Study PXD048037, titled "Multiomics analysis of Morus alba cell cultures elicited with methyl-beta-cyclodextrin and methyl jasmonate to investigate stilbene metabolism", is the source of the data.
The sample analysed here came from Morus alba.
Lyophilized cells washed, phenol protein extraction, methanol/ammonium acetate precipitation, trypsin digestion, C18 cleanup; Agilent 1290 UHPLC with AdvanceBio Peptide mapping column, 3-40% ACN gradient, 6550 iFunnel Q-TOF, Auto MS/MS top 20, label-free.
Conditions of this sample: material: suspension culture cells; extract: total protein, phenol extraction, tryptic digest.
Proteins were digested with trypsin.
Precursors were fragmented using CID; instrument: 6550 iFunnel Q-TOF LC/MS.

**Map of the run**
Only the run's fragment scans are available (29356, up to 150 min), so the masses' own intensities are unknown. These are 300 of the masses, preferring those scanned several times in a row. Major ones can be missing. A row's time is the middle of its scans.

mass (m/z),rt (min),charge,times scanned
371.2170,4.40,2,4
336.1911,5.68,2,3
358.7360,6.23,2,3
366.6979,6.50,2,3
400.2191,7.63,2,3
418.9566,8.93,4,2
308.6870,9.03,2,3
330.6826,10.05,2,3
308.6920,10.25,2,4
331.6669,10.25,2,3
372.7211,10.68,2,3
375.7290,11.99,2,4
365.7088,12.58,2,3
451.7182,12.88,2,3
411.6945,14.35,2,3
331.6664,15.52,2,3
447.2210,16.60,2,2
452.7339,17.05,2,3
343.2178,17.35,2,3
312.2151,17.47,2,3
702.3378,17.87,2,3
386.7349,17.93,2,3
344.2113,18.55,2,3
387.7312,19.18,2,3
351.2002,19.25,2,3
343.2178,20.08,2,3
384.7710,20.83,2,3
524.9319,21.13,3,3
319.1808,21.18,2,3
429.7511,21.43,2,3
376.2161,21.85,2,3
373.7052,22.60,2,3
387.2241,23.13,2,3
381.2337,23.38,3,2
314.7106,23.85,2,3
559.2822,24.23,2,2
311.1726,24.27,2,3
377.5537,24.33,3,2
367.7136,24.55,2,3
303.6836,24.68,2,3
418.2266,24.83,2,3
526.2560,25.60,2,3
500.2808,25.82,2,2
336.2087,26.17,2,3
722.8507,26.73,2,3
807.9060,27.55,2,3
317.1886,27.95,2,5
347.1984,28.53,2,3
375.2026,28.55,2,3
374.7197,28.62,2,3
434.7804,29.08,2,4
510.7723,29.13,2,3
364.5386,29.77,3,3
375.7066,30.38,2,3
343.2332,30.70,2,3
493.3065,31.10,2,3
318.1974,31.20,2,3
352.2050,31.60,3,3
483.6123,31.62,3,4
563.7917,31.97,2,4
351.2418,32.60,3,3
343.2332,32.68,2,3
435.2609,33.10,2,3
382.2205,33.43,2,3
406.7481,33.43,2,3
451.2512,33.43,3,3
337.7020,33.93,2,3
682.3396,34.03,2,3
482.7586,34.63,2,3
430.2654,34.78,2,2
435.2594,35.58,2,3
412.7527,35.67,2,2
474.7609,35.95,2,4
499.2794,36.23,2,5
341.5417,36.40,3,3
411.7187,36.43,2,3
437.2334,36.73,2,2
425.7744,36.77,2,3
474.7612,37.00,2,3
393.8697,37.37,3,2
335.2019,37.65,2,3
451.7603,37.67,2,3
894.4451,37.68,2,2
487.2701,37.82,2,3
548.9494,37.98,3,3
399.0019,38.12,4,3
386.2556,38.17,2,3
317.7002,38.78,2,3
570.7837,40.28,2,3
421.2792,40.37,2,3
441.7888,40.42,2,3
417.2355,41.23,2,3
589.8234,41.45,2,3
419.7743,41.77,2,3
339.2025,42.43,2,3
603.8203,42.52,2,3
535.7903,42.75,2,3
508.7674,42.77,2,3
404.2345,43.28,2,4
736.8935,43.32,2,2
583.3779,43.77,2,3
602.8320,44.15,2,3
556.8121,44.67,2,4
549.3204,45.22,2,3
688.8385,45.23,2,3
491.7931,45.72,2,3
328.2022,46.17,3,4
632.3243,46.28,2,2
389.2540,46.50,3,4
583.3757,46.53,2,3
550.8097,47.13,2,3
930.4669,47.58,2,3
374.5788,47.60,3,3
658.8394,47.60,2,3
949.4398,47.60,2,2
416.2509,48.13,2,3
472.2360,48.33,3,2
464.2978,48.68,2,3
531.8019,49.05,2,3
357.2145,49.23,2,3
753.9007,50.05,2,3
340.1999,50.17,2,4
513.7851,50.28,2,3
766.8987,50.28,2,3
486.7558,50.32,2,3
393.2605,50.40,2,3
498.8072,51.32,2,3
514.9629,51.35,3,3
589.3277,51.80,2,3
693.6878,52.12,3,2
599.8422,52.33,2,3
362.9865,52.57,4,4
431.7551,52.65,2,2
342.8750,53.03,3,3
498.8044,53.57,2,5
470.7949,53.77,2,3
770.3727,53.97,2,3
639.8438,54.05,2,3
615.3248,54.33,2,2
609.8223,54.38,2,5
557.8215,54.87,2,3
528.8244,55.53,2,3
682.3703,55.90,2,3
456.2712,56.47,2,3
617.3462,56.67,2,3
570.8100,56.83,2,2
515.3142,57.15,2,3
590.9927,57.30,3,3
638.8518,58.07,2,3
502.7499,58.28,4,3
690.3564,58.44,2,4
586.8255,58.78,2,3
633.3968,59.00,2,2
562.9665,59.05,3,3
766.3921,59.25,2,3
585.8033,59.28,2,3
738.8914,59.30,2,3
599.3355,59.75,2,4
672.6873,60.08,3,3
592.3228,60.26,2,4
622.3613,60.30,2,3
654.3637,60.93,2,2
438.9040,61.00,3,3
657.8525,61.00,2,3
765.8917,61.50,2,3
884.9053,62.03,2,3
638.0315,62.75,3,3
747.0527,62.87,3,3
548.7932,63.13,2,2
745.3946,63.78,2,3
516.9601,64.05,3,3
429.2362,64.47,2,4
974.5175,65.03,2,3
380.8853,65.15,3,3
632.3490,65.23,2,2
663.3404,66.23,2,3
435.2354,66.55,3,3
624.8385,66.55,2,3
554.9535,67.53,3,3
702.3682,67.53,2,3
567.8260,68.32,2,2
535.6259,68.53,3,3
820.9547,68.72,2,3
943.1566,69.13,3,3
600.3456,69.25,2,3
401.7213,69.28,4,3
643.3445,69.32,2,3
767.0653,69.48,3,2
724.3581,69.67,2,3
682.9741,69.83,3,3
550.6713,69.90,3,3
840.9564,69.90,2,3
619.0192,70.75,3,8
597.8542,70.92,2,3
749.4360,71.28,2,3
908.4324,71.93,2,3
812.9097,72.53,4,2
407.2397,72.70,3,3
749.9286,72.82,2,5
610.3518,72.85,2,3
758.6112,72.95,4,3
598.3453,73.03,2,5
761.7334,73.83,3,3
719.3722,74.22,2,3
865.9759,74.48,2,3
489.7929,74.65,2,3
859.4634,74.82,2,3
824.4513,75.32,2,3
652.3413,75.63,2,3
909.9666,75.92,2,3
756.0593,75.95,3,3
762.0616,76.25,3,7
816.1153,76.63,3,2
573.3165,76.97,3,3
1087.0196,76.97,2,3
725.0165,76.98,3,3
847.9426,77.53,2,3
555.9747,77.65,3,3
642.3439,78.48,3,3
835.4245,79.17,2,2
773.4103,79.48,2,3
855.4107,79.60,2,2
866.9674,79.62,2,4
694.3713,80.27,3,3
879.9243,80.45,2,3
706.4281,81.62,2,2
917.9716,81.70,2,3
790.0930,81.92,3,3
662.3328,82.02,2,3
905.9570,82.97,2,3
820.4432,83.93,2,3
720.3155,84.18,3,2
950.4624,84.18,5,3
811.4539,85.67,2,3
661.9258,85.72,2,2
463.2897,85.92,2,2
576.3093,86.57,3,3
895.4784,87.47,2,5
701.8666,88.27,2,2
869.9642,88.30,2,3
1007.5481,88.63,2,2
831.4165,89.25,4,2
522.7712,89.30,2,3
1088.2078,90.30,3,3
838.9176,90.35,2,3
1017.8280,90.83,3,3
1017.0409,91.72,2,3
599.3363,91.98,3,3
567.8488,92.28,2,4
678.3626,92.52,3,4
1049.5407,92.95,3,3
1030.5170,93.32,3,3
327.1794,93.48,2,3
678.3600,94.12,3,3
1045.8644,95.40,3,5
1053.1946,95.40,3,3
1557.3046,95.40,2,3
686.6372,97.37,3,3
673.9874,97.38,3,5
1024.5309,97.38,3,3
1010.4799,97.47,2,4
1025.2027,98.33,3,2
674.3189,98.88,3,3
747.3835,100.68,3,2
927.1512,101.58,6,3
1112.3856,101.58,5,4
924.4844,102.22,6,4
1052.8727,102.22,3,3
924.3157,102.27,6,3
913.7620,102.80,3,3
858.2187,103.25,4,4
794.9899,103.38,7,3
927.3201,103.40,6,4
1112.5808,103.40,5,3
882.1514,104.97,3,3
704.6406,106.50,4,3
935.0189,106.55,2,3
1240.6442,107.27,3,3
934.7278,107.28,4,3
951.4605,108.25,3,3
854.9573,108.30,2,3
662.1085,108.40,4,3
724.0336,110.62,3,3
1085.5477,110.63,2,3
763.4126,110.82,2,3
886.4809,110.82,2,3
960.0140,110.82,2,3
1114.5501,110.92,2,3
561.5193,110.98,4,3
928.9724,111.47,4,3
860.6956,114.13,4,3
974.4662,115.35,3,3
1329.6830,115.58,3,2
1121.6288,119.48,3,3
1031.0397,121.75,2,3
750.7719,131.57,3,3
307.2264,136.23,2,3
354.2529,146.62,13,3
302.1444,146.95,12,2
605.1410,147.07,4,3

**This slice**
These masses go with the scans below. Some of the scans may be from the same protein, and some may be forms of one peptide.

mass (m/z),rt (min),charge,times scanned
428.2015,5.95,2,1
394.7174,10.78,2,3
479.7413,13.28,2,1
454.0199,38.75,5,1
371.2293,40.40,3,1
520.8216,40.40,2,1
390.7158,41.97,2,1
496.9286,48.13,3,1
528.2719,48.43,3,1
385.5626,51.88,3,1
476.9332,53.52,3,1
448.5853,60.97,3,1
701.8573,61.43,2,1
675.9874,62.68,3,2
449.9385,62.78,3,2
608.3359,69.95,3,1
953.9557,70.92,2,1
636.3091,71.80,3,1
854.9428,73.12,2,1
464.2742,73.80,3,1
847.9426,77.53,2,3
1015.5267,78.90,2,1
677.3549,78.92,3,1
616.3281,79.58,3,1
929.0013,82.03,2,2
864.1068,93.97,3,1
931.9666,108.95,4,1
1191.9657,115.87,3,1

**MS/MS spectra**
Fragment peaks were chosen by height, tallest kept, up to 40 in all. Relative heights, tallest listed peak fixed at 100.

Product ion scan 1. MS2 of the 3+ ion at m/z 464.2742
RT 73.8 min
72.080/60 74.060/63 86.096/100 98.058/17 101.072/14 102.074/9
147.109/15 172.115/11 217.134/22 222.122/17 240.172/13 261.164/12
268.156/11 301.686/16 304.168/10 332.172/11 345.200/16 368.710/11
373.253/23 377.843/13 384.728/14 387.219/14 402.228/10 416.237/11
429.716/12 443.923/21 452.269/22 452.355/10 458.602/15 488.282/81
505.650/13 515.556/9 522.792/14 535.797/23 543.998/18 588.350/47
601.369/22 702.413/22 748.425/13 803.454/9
Top hit: K[+43.0058]LFGVTTLDVVR
How sure: very weak, 35%
Peak identities:
86.10 imm L/I
488.28 y4
74.06 imm T
72.08 imm V
588.35 b5
373.25 y3
702.41 y6
601.37 y5
452.27 b8++
345.20 b6++
458.60 prec-NH3+++
387.22 b7-NH3++
402.23 y7++
803.45 y7

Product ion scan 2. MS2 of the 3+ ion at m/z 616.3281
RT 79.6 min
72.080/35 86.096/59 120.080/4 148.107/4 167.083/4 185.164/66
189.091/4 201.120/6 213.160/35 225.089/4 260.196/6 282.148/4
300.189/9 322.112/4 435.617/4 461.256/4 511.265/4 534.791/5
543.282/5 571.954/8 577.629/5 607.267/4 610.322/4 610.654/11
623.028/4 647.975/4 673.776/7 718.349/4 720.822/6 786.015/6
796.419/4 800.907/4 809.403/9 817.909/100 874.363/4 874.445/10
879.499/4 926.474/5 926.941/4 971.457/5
Top hit: VISLNSHGLFDFEQLK
How sure: very weak, 30%
Peak identities:
817.91 y14++
185.16 a2
86.10 imm L/I
213.16 b2
72.08 imm V
610.65 prec-NH3+++
874.45 y15++
809.40 y14-NH3++
300.19 b3
260.20 y2
534.79 b10++
926.47 y7
610.32 prec-H2O+++
120.08 imm F
511.27 y8-H2O++
461.26 b9++

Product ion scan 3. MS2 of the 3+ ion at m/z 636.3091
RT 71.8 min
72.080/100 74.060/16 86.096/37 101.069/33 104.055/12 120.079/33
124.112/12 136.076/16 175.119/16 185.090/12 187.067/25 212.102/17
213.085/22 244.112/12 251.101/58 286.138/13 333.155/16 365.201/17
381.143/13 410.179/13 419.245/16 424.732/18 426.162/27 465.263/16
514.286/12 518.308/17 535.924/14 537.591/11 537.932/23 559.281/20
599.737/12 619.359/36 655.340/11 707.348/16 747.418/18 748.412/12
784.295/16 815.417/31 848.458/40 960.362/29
Top hit: DYFGQYGEVTQTVIMR
How sure: very strong, 99%
Peak identities:
72.08 imm V
251.10 a2
848.46 y7
86.10 imm L/I
619.36 y5
101.07 imm Q
120.08 imm F
960.36 b8
426.16 b3
747.42 y6
424.73 y7++
518.31 y4
365.20 y6-H2O++
333.16 FGQ internal
74.06 imm T
136.08 imm Y
175.12 y1
465.26 y8-H2O++
419.25 y3
286.14 GEV internal
104.06 imm M

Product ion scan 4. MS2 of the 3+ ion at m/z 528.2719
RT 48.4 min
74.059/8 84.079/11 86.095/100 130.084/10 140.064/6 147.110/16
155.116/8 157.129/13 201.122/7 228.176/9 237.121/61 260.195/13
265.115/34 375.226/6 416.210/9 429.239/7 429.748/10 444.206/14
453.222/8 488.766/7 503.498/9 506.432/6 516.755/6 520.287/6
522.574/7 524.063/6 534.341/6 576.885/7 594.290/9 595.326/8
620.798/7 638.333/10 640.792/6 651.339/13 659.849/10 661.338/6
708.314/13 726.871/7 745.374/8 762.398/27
Top hit: TYISGDALTK[+43.0058]DDIK
How sure: weak, 40%
Peak identities:
86.10 imm L/I
237.12 a2
265.12 b2
762.40 y6
147.11 y1
651.34 y12-NH3++
260.20 y2
708.31 b7
84.08 imm K-NH3
130.08 y1-NH3
659.85 y12++
594.29 y11-H2O++
74.06 y1++
745.37 y6-NH3
429.24 y7-H2O++
201.12 IS internal
661.34 y5
375.23 y3

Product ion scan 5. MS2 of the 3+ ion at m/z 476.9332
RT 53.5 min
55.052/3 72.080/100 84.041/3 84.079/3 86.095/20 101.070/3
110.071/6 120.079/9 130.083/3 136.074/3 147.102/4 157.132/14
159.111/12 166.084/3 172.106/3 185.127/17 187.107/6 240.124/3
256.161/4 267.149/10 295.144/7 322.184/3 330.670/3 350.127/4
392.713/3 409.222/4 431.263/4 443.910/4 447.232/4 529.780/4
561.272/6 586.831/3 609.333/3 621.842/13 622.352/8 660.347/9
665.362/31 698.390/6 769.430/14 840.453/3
Top hit: VSALHLYDVANVK
How sure: weak, 40%
Peak identities:
72.08 imm V
665.36 y12++
86.10 imm L/I
185.13 AL internal
157.13 AL-CO internal
621.84 y11++
159.11 a2
187.11 b2
110.07 imm H
409.22 SALH internal
529.78 y9++
443.91 y12+++
431.26 y4
322.18 ALH internal
84.08 imm K-NH3
136.07 imm Y
172.11 y3-NH3++

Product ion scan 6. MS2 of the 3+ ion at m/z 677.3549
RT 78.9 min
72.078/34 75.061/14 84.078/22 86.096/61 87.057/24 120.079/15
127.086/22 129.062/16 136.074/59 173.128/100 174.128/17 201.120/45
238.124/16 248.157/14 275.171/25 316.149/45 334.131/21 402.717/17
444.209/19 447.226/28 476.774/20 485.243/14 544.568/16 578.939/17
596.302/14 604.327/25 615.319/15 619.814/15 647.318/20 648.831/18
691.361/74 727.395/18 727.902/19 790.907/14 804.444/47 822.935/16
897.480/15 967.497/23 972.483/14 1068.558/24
Top hit: SLDAFLSGK[+43.0058]TYISGDALTK
How sure: moderate, 80%
Peak identities:
173.13 a2
691.36 y7
86.10 imm L/I
136.07 imm Y
804.44 y8
316.15 b3
201.12 b2
604.33 y6
1068.56 y10
967.50 y9
648.83 y12++
402.72 y8++
120.08 imm F
248.16 y2

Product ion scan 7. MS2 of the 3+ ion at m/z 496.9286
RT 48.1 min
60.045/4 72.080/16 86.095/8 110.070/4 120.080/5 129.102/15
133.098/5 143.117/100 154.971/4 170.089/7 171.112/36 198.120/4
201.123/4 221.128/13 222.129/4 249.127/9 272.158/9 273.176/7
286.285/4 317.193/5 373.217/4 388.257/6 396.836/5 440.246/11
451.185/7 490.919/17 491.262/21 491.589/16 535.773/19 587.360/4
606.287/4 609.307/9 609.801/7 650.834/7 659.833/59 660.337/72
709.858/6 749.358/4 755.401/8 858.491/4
Top hit: AVTFSDLHTEAGLK
How sure: strong, 90%
Peak identities:
143.12 a2
660.34 y12++ isotope
659.83 y12++
171.11 b2
535.77 y10++
490.92 prec-H2O+++
72.08 imm V
129.10 y1-H2O
609.31 y11++
272.16 b3
755.40 y7
86.10 imm L/I
650.83 y12-H2O++
388.26 y4
120.08 imm F
110.07 imm H
60.05 imm S
201.12 VT internal
606.29 b12-H2O++

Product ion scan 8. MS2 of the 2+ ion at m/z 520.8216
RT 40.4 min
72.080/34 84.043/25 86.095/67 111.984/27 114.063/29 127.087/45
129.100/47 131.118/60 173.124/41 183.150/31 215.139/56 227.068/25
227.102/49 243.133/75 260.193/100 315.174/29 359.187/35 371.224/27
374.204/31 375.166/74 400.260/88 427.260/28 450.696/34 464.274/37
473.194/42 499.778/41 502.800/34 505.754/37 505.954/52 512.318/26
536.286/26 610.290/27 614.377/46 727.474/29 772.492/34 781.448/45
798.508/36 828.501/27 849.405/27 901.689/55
Top hit: LEALKPELK
How sure: very strong, 98%
Peak identities:
260.19 y2
243.13 b2
86.10 imm L/I
215.14 a2
129.10 y1-H2O
614.38 y5
781.45 b7
464.27 y8++
798.51 y7
727.47 y6
427.26 b4
371.22 y3-H2O
512.32 prec-NH3++
84.04 imm E-H2O

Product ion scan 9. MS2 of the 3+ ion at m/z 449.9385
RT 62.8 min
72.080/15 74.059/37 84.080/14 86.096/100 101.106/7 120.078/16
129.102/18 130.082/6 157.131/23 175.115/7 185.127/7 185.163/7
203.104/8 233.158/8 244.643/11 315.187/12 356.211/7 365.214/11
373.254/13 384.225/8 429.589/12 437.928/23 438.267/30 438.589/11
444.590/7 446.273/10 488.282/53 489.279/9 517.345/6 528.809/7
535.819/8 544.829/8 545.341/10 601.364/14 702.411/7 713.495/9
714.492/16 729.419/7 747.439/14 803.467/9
Top hit: KLFGVTTLDVVR
How sure: very strong, 99%
Peak identities:
86.10 imm L/I
488.28 y4
74.06 imm T
120.08 imm F
72.08 imm V
84.08 imm K-NH3
747.44 b7
601.36 y5
373.25 y3
315.19 b6-NH3++
365.21 b7-H2O++
244.64 y4++
446.27 b4
545.34 b5
175.12 y1
101.11 a1
729.42 b7-H2O
702.41 y6
528.81 b10-H2O++
517.35 a5

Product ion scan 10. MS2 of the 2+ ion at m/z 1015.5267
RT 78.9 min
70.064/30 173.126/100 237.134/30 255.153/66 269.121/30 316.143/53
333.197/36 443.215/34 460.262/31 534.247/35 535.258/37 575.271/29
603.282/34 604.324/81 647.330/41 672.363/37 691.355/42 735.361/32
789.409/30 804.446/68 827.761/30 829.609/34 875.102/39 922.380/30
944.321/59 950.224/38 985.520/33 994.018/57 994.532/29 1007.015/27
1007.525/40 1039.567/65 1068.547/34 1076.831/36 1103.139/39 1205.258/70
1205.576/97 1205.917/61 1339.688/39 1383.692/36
Top hit: SLDAFLSGK[+43.0058]TYISGDALTK
How sure: weak, 40%
Peak identities:
173.13 a2
604.32 y6
804.45 y8
316.14 b3
691.36 y7
647.33 b6
1007.53 prec-NH3++ isotope
1339.69 b12
1383.69 y13
534.25 b5
1068.55 y10
1007.02 prec-NH3++

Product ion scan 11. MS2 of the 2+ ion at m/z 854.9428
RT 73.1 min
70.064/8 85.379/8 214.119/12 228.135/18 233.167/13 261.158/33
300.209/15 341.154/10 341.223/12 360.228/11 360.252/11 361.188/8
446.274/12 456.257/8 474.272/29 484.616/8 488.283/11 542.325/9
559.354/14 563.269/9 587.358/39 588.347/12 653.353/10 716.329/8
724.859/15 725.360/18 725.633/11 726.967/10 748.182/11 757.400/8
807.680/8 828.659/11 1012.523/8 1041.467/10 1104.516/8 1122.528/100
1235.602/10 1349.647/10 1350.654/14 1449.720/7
Top hit: IFVGGLPSSLTED[+14.0157]GFR
How sure: very weak, 20%
Runners-up: IFVGGLPSSLTE[+14.0157]DGFR (very weak, 10%)
Localization is not certain.
Peak identities for the leading candidate:
1122.53 y10
587.36 b6
261.16 b2
474.27 b5
725.36 y14++ isotope
724.86 y14++
559.35 a6
1350.65 y13 isotope
233.17 a2
446.27 a5
360.23 b3
1349.65 y13
1235.60 y11
456.26 b5-H2O
1104.52 y10-H2O
70.06 imm P

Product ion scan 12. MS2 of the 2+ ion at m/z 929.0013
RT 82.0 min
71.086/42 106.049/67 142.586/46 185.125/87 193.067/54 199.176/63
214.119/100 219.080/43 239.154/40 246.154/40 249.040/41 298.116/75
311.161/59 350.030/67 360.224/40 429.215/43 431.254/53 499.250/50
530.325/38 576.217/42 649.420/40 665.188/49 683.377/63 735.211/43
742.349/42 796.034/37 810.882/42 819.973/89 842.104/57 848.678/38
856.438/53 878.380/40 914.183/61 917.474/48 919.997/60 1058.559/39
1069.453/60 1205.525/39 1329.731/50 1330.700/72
Top hit: MSPLVSALHLYDVANVK
How sure: strong, 90%
Peak identities:
819.97 y15++
920.00 prec-H2O++
431.25 y4
1329.73 y12
429.22 b4
219.08 b2
360.22 y3
1058.56 y9
530.33 y5

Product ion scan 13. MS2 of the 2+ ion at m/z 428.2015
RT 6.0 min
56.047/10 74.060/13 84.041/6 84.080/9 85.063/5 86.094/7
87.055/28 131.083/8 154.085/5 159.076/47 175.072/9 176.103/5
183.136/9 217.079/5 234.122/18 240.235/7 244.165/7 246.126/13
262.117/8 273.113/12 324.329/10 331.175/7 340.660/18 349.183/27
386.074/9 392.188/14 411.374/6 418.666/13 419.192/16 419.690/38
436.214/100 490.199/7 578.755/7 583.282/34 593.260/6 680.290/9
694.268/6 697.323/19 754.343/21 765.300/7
Top hit: TGNFSSSR
How sure: very strong, 99%
Peak identities:
436.21 y4
159.08 b2
419.69 prec-NH3++
583.28 y5
87.06 imm N
349.18 y3
754.34 y7
697.32 y6
234.12 NF-CO internal
419.19 prec-H2O++
74.06 a1
175.07 SS internal
680.29 y6-NH3
131.08 a2
262.12 NF internal
331.18 y3-H2O

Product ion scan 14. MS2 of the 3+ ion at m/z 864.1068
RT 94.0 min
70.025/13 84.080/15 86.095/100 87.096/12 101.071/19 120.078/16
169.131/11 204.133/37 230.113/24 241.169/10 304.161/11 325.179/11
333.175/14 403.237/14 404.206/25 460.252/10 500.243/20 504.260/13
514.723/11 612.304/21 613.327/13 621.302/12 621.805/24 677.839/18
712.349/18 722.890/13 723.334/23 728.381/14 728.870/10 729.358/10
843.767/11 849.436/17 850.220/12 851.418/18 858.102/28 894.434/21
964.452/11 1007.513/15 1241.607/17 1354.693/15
Top hit: DDLRLPTDDSLLTQIK[+43.0058]DGFAEGK
How sure: weak, 40%
Peak identities:
86.10 imm L/I
204.13 y2
858.10 prec-H2O+++
230.11 TQ internal
723.33 y7
894.43 y8
612.30 b11-H2O++
500.24 b4
101.07 imm Q
677.84 b12++
1241.61 b11
120.08 imm F
1354.69 b12
1007.51 y9
84.08 imm K-NH3
333.18 y3
728.38 b13++
504.26 y9++
722.89 y13-H2O++
613.33 b5
621.30 b11++

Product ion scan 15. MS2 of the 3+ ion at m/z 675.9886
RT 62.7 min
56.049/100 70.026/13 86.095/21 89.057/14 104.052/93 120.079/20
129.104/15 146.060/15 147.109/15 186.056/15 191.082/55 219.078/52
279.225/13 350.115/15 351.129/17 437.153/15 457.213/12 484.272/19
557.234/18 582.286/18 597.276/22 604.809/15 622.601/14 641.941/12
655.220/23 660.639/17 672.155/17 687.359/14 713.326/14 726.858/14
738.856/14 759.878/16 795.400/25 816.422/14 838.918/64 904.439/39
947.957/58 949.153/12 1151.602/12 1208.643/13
Top hit: no confident match

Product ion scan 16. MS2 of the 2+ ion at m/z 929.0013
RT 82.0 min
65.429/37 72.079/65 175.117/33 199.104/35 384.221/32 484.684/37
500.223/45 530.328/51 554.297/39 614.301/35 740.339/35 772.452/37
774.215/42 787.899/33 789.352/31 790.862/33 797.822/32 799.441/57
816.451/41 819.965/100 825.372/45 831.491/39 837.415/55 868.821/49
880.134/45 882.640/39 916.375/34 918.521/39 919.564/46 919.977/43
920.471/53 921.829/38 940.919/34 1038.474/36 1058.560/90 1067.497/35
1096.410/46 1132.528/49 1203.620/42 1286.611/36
Same precursor as scan 12 and at about the same time. Shared peaks include scan 12's y5, y9 and y15++.
Top hit: MSPLVSALHLYDVANVK
How sure: weak, 60%
Peak identities:
819.97 y15++
1058.56 y9
72.08 imm V
799.44 b8
920.47 prec-NH3++
530.33 y5
384.22 VANV internal

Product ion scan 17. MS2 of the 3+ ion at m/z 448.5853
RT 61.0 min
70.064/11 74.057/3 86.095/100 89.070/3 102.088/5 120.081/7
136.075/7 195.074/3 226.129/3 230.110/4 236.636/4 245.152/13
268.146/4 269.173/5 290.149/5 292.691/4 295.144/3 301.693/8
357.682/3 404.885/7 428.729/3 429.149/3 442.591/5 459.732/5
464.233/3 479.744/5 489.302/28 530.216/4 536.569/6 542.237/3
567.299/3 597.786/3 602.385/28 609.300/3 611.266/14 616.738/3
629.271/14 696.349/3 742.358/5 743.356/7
Top hit: LPTDDSLLTQIK
How sure: strong, 90%
Peak identities:
86.10 imm L/I
602.39 y5
489.30 y4
611.27 b6-H2O
629.27 b6
245.15 y4++
70.06 imm P
301.69 y5++
742.36 b7
292.69 y5-H2O++
236.64 y4-NH3++
230.11 TQ internal
567.30 y10++
542.24 b5

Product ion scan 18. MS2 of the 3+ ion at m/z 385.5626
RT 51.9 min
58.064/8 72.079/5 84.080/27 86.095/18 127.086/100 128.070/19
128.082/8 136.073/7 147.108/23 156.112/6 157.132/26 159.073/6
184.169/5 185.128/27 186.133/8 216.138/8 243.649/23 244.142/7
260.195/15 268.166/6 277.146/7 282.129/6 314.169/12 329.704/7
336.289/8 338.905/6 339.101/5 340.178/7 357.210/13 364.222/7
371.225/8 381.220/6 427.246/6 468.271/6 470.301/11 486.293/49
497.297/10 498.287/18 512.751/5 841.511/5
Top hit: ALEALK[+43.0058]PELK
How sure: strong, 90%
Peak identities:
486.29 y4
185.13 b2
84.08 imm K-NH3
157.13 a2
243.65 y4++
86.10 imm L/I
498.29 b5
260.20 y2
314.17 b3
186.13 b2 isotope
371.23 y3-H2O
468.27 y4-H2O
841.51 y7

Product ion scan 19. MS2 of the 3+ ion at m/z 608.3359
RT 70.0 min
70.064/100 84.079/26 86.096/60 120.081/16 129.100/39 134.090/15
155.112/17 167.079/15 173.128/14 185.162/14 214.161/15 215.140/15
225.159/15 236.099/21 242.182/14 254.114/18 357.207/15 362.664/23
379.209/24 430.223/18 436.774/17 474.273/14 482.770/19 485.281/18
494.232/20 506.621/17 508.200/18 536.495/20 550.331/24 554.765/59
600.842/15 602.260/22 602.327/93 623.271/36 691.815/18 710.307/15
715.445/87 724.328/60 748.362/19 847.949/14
Top hit: KIFVGGLPSSLTEDGFR
How sure: strong, 90%
Peak identities:
70.06 imm P
602.33 prec-H2O+++
715.45 b7
86.10 imm L/I
724.33 y6
554.77 y10++
623.27 y5
84.08 imm K-NH3
550.33 b11++
379.21 y3
362.66 y6++
494.23 y4
485.28 b10-NH3++
120.08 imm F
225.16 b2-NH3
600.84 b12++
242.18 b2
847.95 y16++

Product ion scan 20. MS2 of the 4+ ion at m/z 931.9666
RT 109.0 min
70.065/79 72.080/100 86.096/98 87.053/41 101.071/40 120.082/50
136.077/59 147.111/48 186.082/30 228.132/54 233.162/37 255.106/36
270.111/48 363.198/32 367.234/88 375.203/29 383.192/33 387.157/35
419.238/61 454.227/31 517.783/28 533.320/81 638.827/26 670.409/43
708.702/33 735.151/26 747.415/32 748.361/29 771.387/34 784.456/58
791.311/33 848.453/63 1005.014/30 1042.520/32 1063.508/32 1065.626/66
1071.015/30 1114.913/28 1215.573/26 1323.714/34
Top hit: LFIGGIAWDTTEENLRDYFGQYGEVTQTVIMR at M+2
How sure: weak, 55%
Peak identities:
72.08 imm V
86.10 imm L/I
848.45 y7
419.24 y3
136.08 imm Y
228.13 IGG internal
120.08 imm F
101.07 imm Q
233.16 a2
747.42 y6
375.20 FIGG internal

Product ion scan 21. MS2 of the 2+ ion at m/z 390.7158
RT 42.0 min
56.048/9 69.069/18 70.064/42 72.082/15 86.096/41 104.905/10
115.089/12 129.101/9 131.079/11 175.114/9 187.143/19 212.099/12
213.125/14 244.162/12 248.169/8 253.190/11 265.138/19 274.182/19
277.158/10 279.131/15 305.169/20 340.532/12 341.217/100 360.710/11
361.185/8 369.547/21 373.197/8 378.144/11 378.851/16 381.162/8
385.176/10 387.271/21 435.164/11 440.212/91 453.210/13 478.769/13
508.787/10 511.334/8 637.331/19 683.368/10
Top hit: PNLDPPK
How sure: strong, 85%
Peak identities:
341.22 y3
440.21 b4
70.06 imm P
86.10 imm L/I
244.16 y2
212.10 b2
683.37 y6
129.10 y1-H2O

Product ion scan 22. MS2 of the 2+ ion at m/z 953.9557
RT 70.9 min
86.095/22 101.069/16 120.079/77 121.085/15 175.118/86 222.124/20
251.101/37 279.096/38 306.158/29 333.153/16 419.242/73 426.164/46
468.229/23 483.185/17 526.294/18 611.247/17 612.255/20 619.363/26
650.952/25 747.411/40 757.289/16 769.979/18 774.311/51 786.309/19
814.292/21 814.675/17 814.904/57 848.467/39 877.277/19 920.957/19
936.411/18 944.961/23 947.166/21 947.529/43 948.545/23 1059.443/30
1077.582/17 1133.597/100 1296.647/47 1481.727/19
Same neutral mass as scan 3, in a different charge state. Shared peaks include that scan's b3, y1, y3, y5, y6 and y7.
Top hit: DYFGQYGEVTQTVIMR
How sure: very strong, 99%
Peak identities:
1133.60 y10
175.12 y1
120.08 imm F
419.24 y3
814.90 y14++
774.31 b6
1296.65 y11
426.16 b3
947.53 y8
747.41 y6
848.47 y7
279.10 b2
251.10 a2
1059.44 b9
306.16 y2
619.36 y5
944.96 prec-H2O++
86.10 imm L/I
814.29 b7-NH3
1481.73 y13
611.25 b5
483.19 b4
333.15 FGQ internal
757.29 b6-NH3
121.09 imm F isotope

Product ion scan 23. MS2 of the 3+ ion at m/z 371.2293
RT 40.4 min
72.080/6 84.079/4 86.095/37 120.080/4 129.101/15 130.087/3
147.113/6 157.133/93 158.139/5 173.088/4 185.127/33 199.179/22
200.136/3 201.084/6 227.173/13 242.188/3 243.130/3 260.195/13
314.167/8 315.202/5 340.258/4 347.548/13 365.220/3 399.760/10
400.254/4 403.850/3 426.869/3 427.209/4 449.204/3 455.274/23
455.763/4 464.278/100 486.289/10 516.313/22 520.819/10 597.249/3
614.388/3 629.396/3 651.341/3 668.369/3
Compared with scan 18, this peptide measures about 43.00 Da lighter. Recurring here: that scan's b2, b3, y2 and y4.
Top hit: ALEALKPELK
How sure: very strong, 99%
Peak identities:
464.28 y8++
157.13 a2
86.10 imm L/I
185.13 b2
455.27 y8-H2O++
129.10 y1-H2O
260.20 y2
347.55 y9+++
520.82 y9++
486.29 y4
399.76 y7++
314.17 b3
147.11 y1
84.08 imm K-NH3
455.76 y8-NH3++
130.09 y1-NH3
614.39 y5
365.22 prec-H2O+++

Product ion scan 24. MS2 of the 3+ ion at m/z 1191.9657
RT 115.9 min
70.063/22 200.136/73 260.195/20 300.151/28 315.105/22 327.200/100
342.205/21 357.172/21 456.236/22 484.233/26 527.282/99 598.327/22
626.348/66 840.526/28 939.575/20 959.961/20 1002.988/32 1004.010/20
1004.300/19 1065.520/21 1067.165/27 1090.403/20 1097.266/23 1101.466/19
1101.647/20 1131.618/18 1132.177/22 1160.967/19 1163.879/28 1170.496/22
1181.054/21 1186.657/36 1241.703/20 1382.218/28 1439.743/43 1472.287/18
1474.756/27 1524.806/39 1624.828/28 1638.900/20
Top hit: NLVEAVADNCPDAFIHIISNPVNSTVPIAAEVLK
How sure: weak, 60%
Peak identities:
327.20 b3
527.28 b5
200.14 a2
626.35 b6
1002.99 b19-H2O++
840.53 y8
1474.76 y28++
70.06 imm P
357.17 AVAD internal
260.20 y2
939.58 y9
1241.70 y12
1638.90 y16
959.96 b18-NH3++

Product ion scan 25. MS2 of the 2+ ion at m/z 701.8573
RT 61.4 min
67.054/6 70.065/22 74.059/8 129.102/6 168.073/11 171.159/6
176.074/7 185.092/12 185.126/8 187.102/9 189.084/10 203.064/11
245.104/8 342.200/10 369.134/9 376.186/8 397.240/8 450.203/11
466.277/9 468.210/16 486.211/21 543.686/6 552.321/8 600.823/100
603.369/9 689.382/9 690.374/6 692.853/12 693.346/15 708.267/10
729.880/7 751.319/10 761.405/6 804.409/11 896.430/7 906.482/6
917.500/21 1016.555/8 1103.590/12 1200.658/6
Top hit: SDPSVLDTVLNDK
How sure: very strong, 99%
Peak identities:
600.82 y11++
70.07 imm P
917.50 y8
486.21 b5
468.21 b5-H2O
693.35 prec-NH3++
185.09 PS internal
692.85 prec-H2O++
1103.59 y10
804.41 y7
203.06 b2
369.13 b4-H2O
689.38 y6
74.06 imm T
376.19 y3
1016.56 y9
896.43 b9-H2O
129.10 y1-H2O
1200.66 y11

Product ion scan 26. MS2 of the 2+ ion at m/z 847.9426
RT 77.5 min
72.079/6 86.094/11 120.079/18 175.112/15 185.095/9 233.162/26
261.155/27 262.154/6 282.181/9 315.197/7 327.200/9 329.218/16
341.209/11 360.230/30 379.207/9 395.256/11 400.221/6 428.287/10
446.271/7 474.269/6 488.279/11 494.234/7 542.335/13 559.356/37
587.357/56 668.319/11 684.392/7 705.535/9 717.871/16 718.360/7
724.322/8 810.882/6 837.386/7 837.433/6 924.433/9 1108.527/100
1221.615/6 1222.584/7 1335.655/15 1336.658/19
Relative to scan 19, the neutral mass is about 128.12 Da lighter. Recurring here: that scan's y3, y4 and y6.
Top hit: IFVGGLPSSLTEDGFR
How sure: very strong, 99%
Peak identities:
1108.53 y10
587.36 b6
559.36 a6
360.23 b3
261.16 b2
233.16 a2
1336.66 y13 isotope
120.08 imm F
717.87 y14++
1335.66 y13
668.32 y13++
86.09 imm L/I
327.20 VGGL internal
924.43 y8
379.21 y3
724.32 y6
494.23 y4
446.27 a5
72.08 imm V
1221.62 y11
474.27 b5

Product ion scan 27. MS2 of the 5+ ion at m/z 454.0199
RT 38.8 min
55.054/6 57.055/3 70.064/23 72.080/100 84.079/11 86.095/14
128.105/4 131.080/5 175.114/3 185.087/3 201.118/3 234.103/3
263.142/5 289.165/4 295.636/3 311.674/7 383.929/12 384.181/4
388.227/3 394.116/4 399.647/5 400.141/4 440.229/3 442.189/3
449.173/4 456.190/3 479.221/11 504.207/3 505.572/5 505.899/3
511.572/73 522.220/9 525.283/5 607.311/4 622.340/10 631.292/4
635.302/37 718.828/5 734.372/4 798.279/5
Top hit: not identified

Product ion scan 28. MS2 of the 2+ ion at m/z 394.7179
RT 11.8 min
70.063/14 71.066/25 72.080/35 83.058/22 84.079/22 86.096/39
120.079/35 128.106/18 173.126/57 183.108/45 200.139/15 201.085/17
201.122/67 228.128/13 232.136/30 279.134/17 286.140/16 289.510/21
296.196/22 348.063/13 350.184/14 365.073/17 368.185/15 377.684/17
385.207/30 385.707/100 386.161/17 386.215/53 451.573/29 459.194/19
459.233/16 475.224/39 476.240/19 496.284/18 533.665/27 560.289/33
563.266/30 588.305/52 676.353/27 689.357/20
Top hit: VTIQDGR
How sure: strong, 90%
Peak identities:
385.71 prec-H2O++
201.12 b2
173.13 a2
588.31 y5
475.22 y4
86.10 imm L/I
72.08 imm V
296.20 b3-H2O
689.36 y6
286.14 y5-NH3++

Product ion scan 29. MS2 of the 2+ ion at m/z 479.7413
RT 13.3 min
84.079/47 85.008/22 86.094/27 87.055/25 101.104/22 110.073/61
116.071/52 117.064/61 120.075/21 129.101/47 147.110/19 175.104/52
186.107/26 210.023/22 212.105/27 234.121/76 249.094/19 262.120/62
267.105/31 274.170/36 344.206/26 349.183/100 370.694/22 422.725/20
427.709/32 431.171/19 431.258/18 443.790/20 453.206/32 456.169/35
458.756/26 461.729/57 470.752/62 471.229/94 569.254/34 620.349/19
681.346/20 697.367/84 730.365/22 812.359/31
Top hit: NFHELNGK
How sure: moderate, 80%
Peak identities:
349.18 y6++
471.23 prec-NH3++
697.37 y6
234.12 a2
262.12 b2
110.07 imm H
129.10 y1-H2O
84.08 imm K-NH3
812.36 b7
267.11 HE internal
86.09 imm L/I
87.06 a1
422.73 y7++
147.11 y1
431.26 y4

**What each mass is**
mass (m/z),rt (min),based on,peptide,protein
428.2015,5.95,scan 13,TGNFSSSR,DAZ-associated protein 1 (W9QSX8)
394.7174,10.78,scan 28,VTIQDGR,Sm domain-containing protein (W9RB21)
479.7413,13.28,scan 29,NFHELNGK (uncertain),"DAZ-associated protein 1 (W9QSX8), if the peptide is right"
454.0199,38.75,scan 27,unlabelled,-
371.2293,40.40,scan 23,ALEALKPELK,Malate dehydrogenase (W9QNR6)
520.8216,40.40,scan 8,LEALKPELK,Malate dehydrogenase (W9QNR6)
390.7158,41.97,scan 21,PNLDPPK,Glucosidase II subunit alpha (W9R074)
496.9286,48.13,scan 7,AVTFSDLHTEAGLK,Elongation factor 1-beta 1 (W9R533)
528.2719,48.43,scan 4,TYISGDALTK[+43.0058]DDIK (only a guess),"Elongation factor 1-beta 1 (W9R533), if the peptide is right"
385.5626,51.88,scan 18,ALEALK[+43.0058]PELK,Malate dehydrogenase (W9QNR6)
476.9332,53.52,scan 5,VSALHLYDVANVK (only a guess),"Malate dehydrogenase (W9QNR6), if the peptide is right"
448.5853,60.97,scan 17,LPTDDSLLTQIK,Eukaryotic translation initiation factor 5A (W9S2P4)
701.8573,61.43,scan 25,SDPSVLDTVLNDK,DAZ-associated protein 1 (W9QSX8)
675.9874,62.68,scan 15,unlabelled,-
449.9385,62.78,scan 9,KLFGVTTLDVVR,Malate dehydrogenase (W9QNR6)
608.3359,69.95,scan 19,KIFVGGLPSSLTEDGFR,DAZ-associated protein 1 (W9QSX8)
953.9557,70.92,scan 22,DYFGQYGEVTQTVIMR,DAZ-associated protein 1 (W9QSX8)
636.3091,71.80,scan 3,DYFGQYGEVTQTVIMR,DAZ-associated protein 1 (W9QSX8)
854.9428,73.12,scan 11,IFVGGLPSSLTED[+14.0157]GFR (only a guess),"DAZ-associated protein 1 (W9QSX8), if the peptide is right"
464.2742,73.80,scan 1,K[+43.0058]LFGVTTLDVVR (only a guess),"Malate dehydrogenase (W9QNR6), if the peptide is right"
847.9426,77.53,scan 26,IFVGGLPSSLTEDGFR,DAZ-associated protein 1 (W9QSX8)
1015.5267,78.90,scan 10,SLDAFLSGK[+43.0058]TYISGDALTK (only a guess),"Elongation factor 1-beta 1 (W9R533), if the peptide is right"
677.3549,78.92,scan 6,SLDAFLSGK[+43.0058]TYISGDALTK (uncertain),"Elongation factor 1-beta 1 (W9R533), if the peptide is right"
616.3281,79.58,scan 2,VISLNSHGLFDFEQLK (only a guess),"Glucosidase II subunit alpha (W9R074), if the peptide is right"
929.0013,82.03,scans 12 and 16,MSPLVSALHLYDVANVK,Malate dehydrogenase (W9QNR6)
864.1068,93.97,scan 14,DDLRLPTDDSLLTQIK[+43.0058]DGFAEGK (only a guess),"Eukaryotic translation initiation factor 5A (W9S2P4), if the peptide is right"
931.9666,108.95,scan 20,LFIGGIAWDTTEENLRDYFGQYGEVTQTVIMR at M+2 (uncertain),"DAZ-associated protein 1 (W9QSX8), if the peptide is right"
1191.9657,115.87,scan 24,NLVEAVADNCPDAFIHIISNPVNSTVPIAAEVLK (uncertain),"Malate dehydrogenase (W9QNR6), if the peptide is right"

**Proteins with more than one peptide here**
- Scans 3, 13, 19, 22, 25 and 26: 5 peptides of DAZ-associated protein 1 (L484_005944, W9QSX8, Morus notabilis). These scans cover residues 24-39, 55-67, 92-99 and 111-127 of its 429 residues. Scans 11, 20 and 29 may belong here too.
- Scans 8, 9, 12, 18 and 23: 4 peptides of Malate dehydrogenase (L484_015952, W9QNR6, Morus notabilis). These scans cover residues 99-115, 218-229 and 370-379 of its 396 residues. Scans 1, 5, 16 and 24 may belong here too.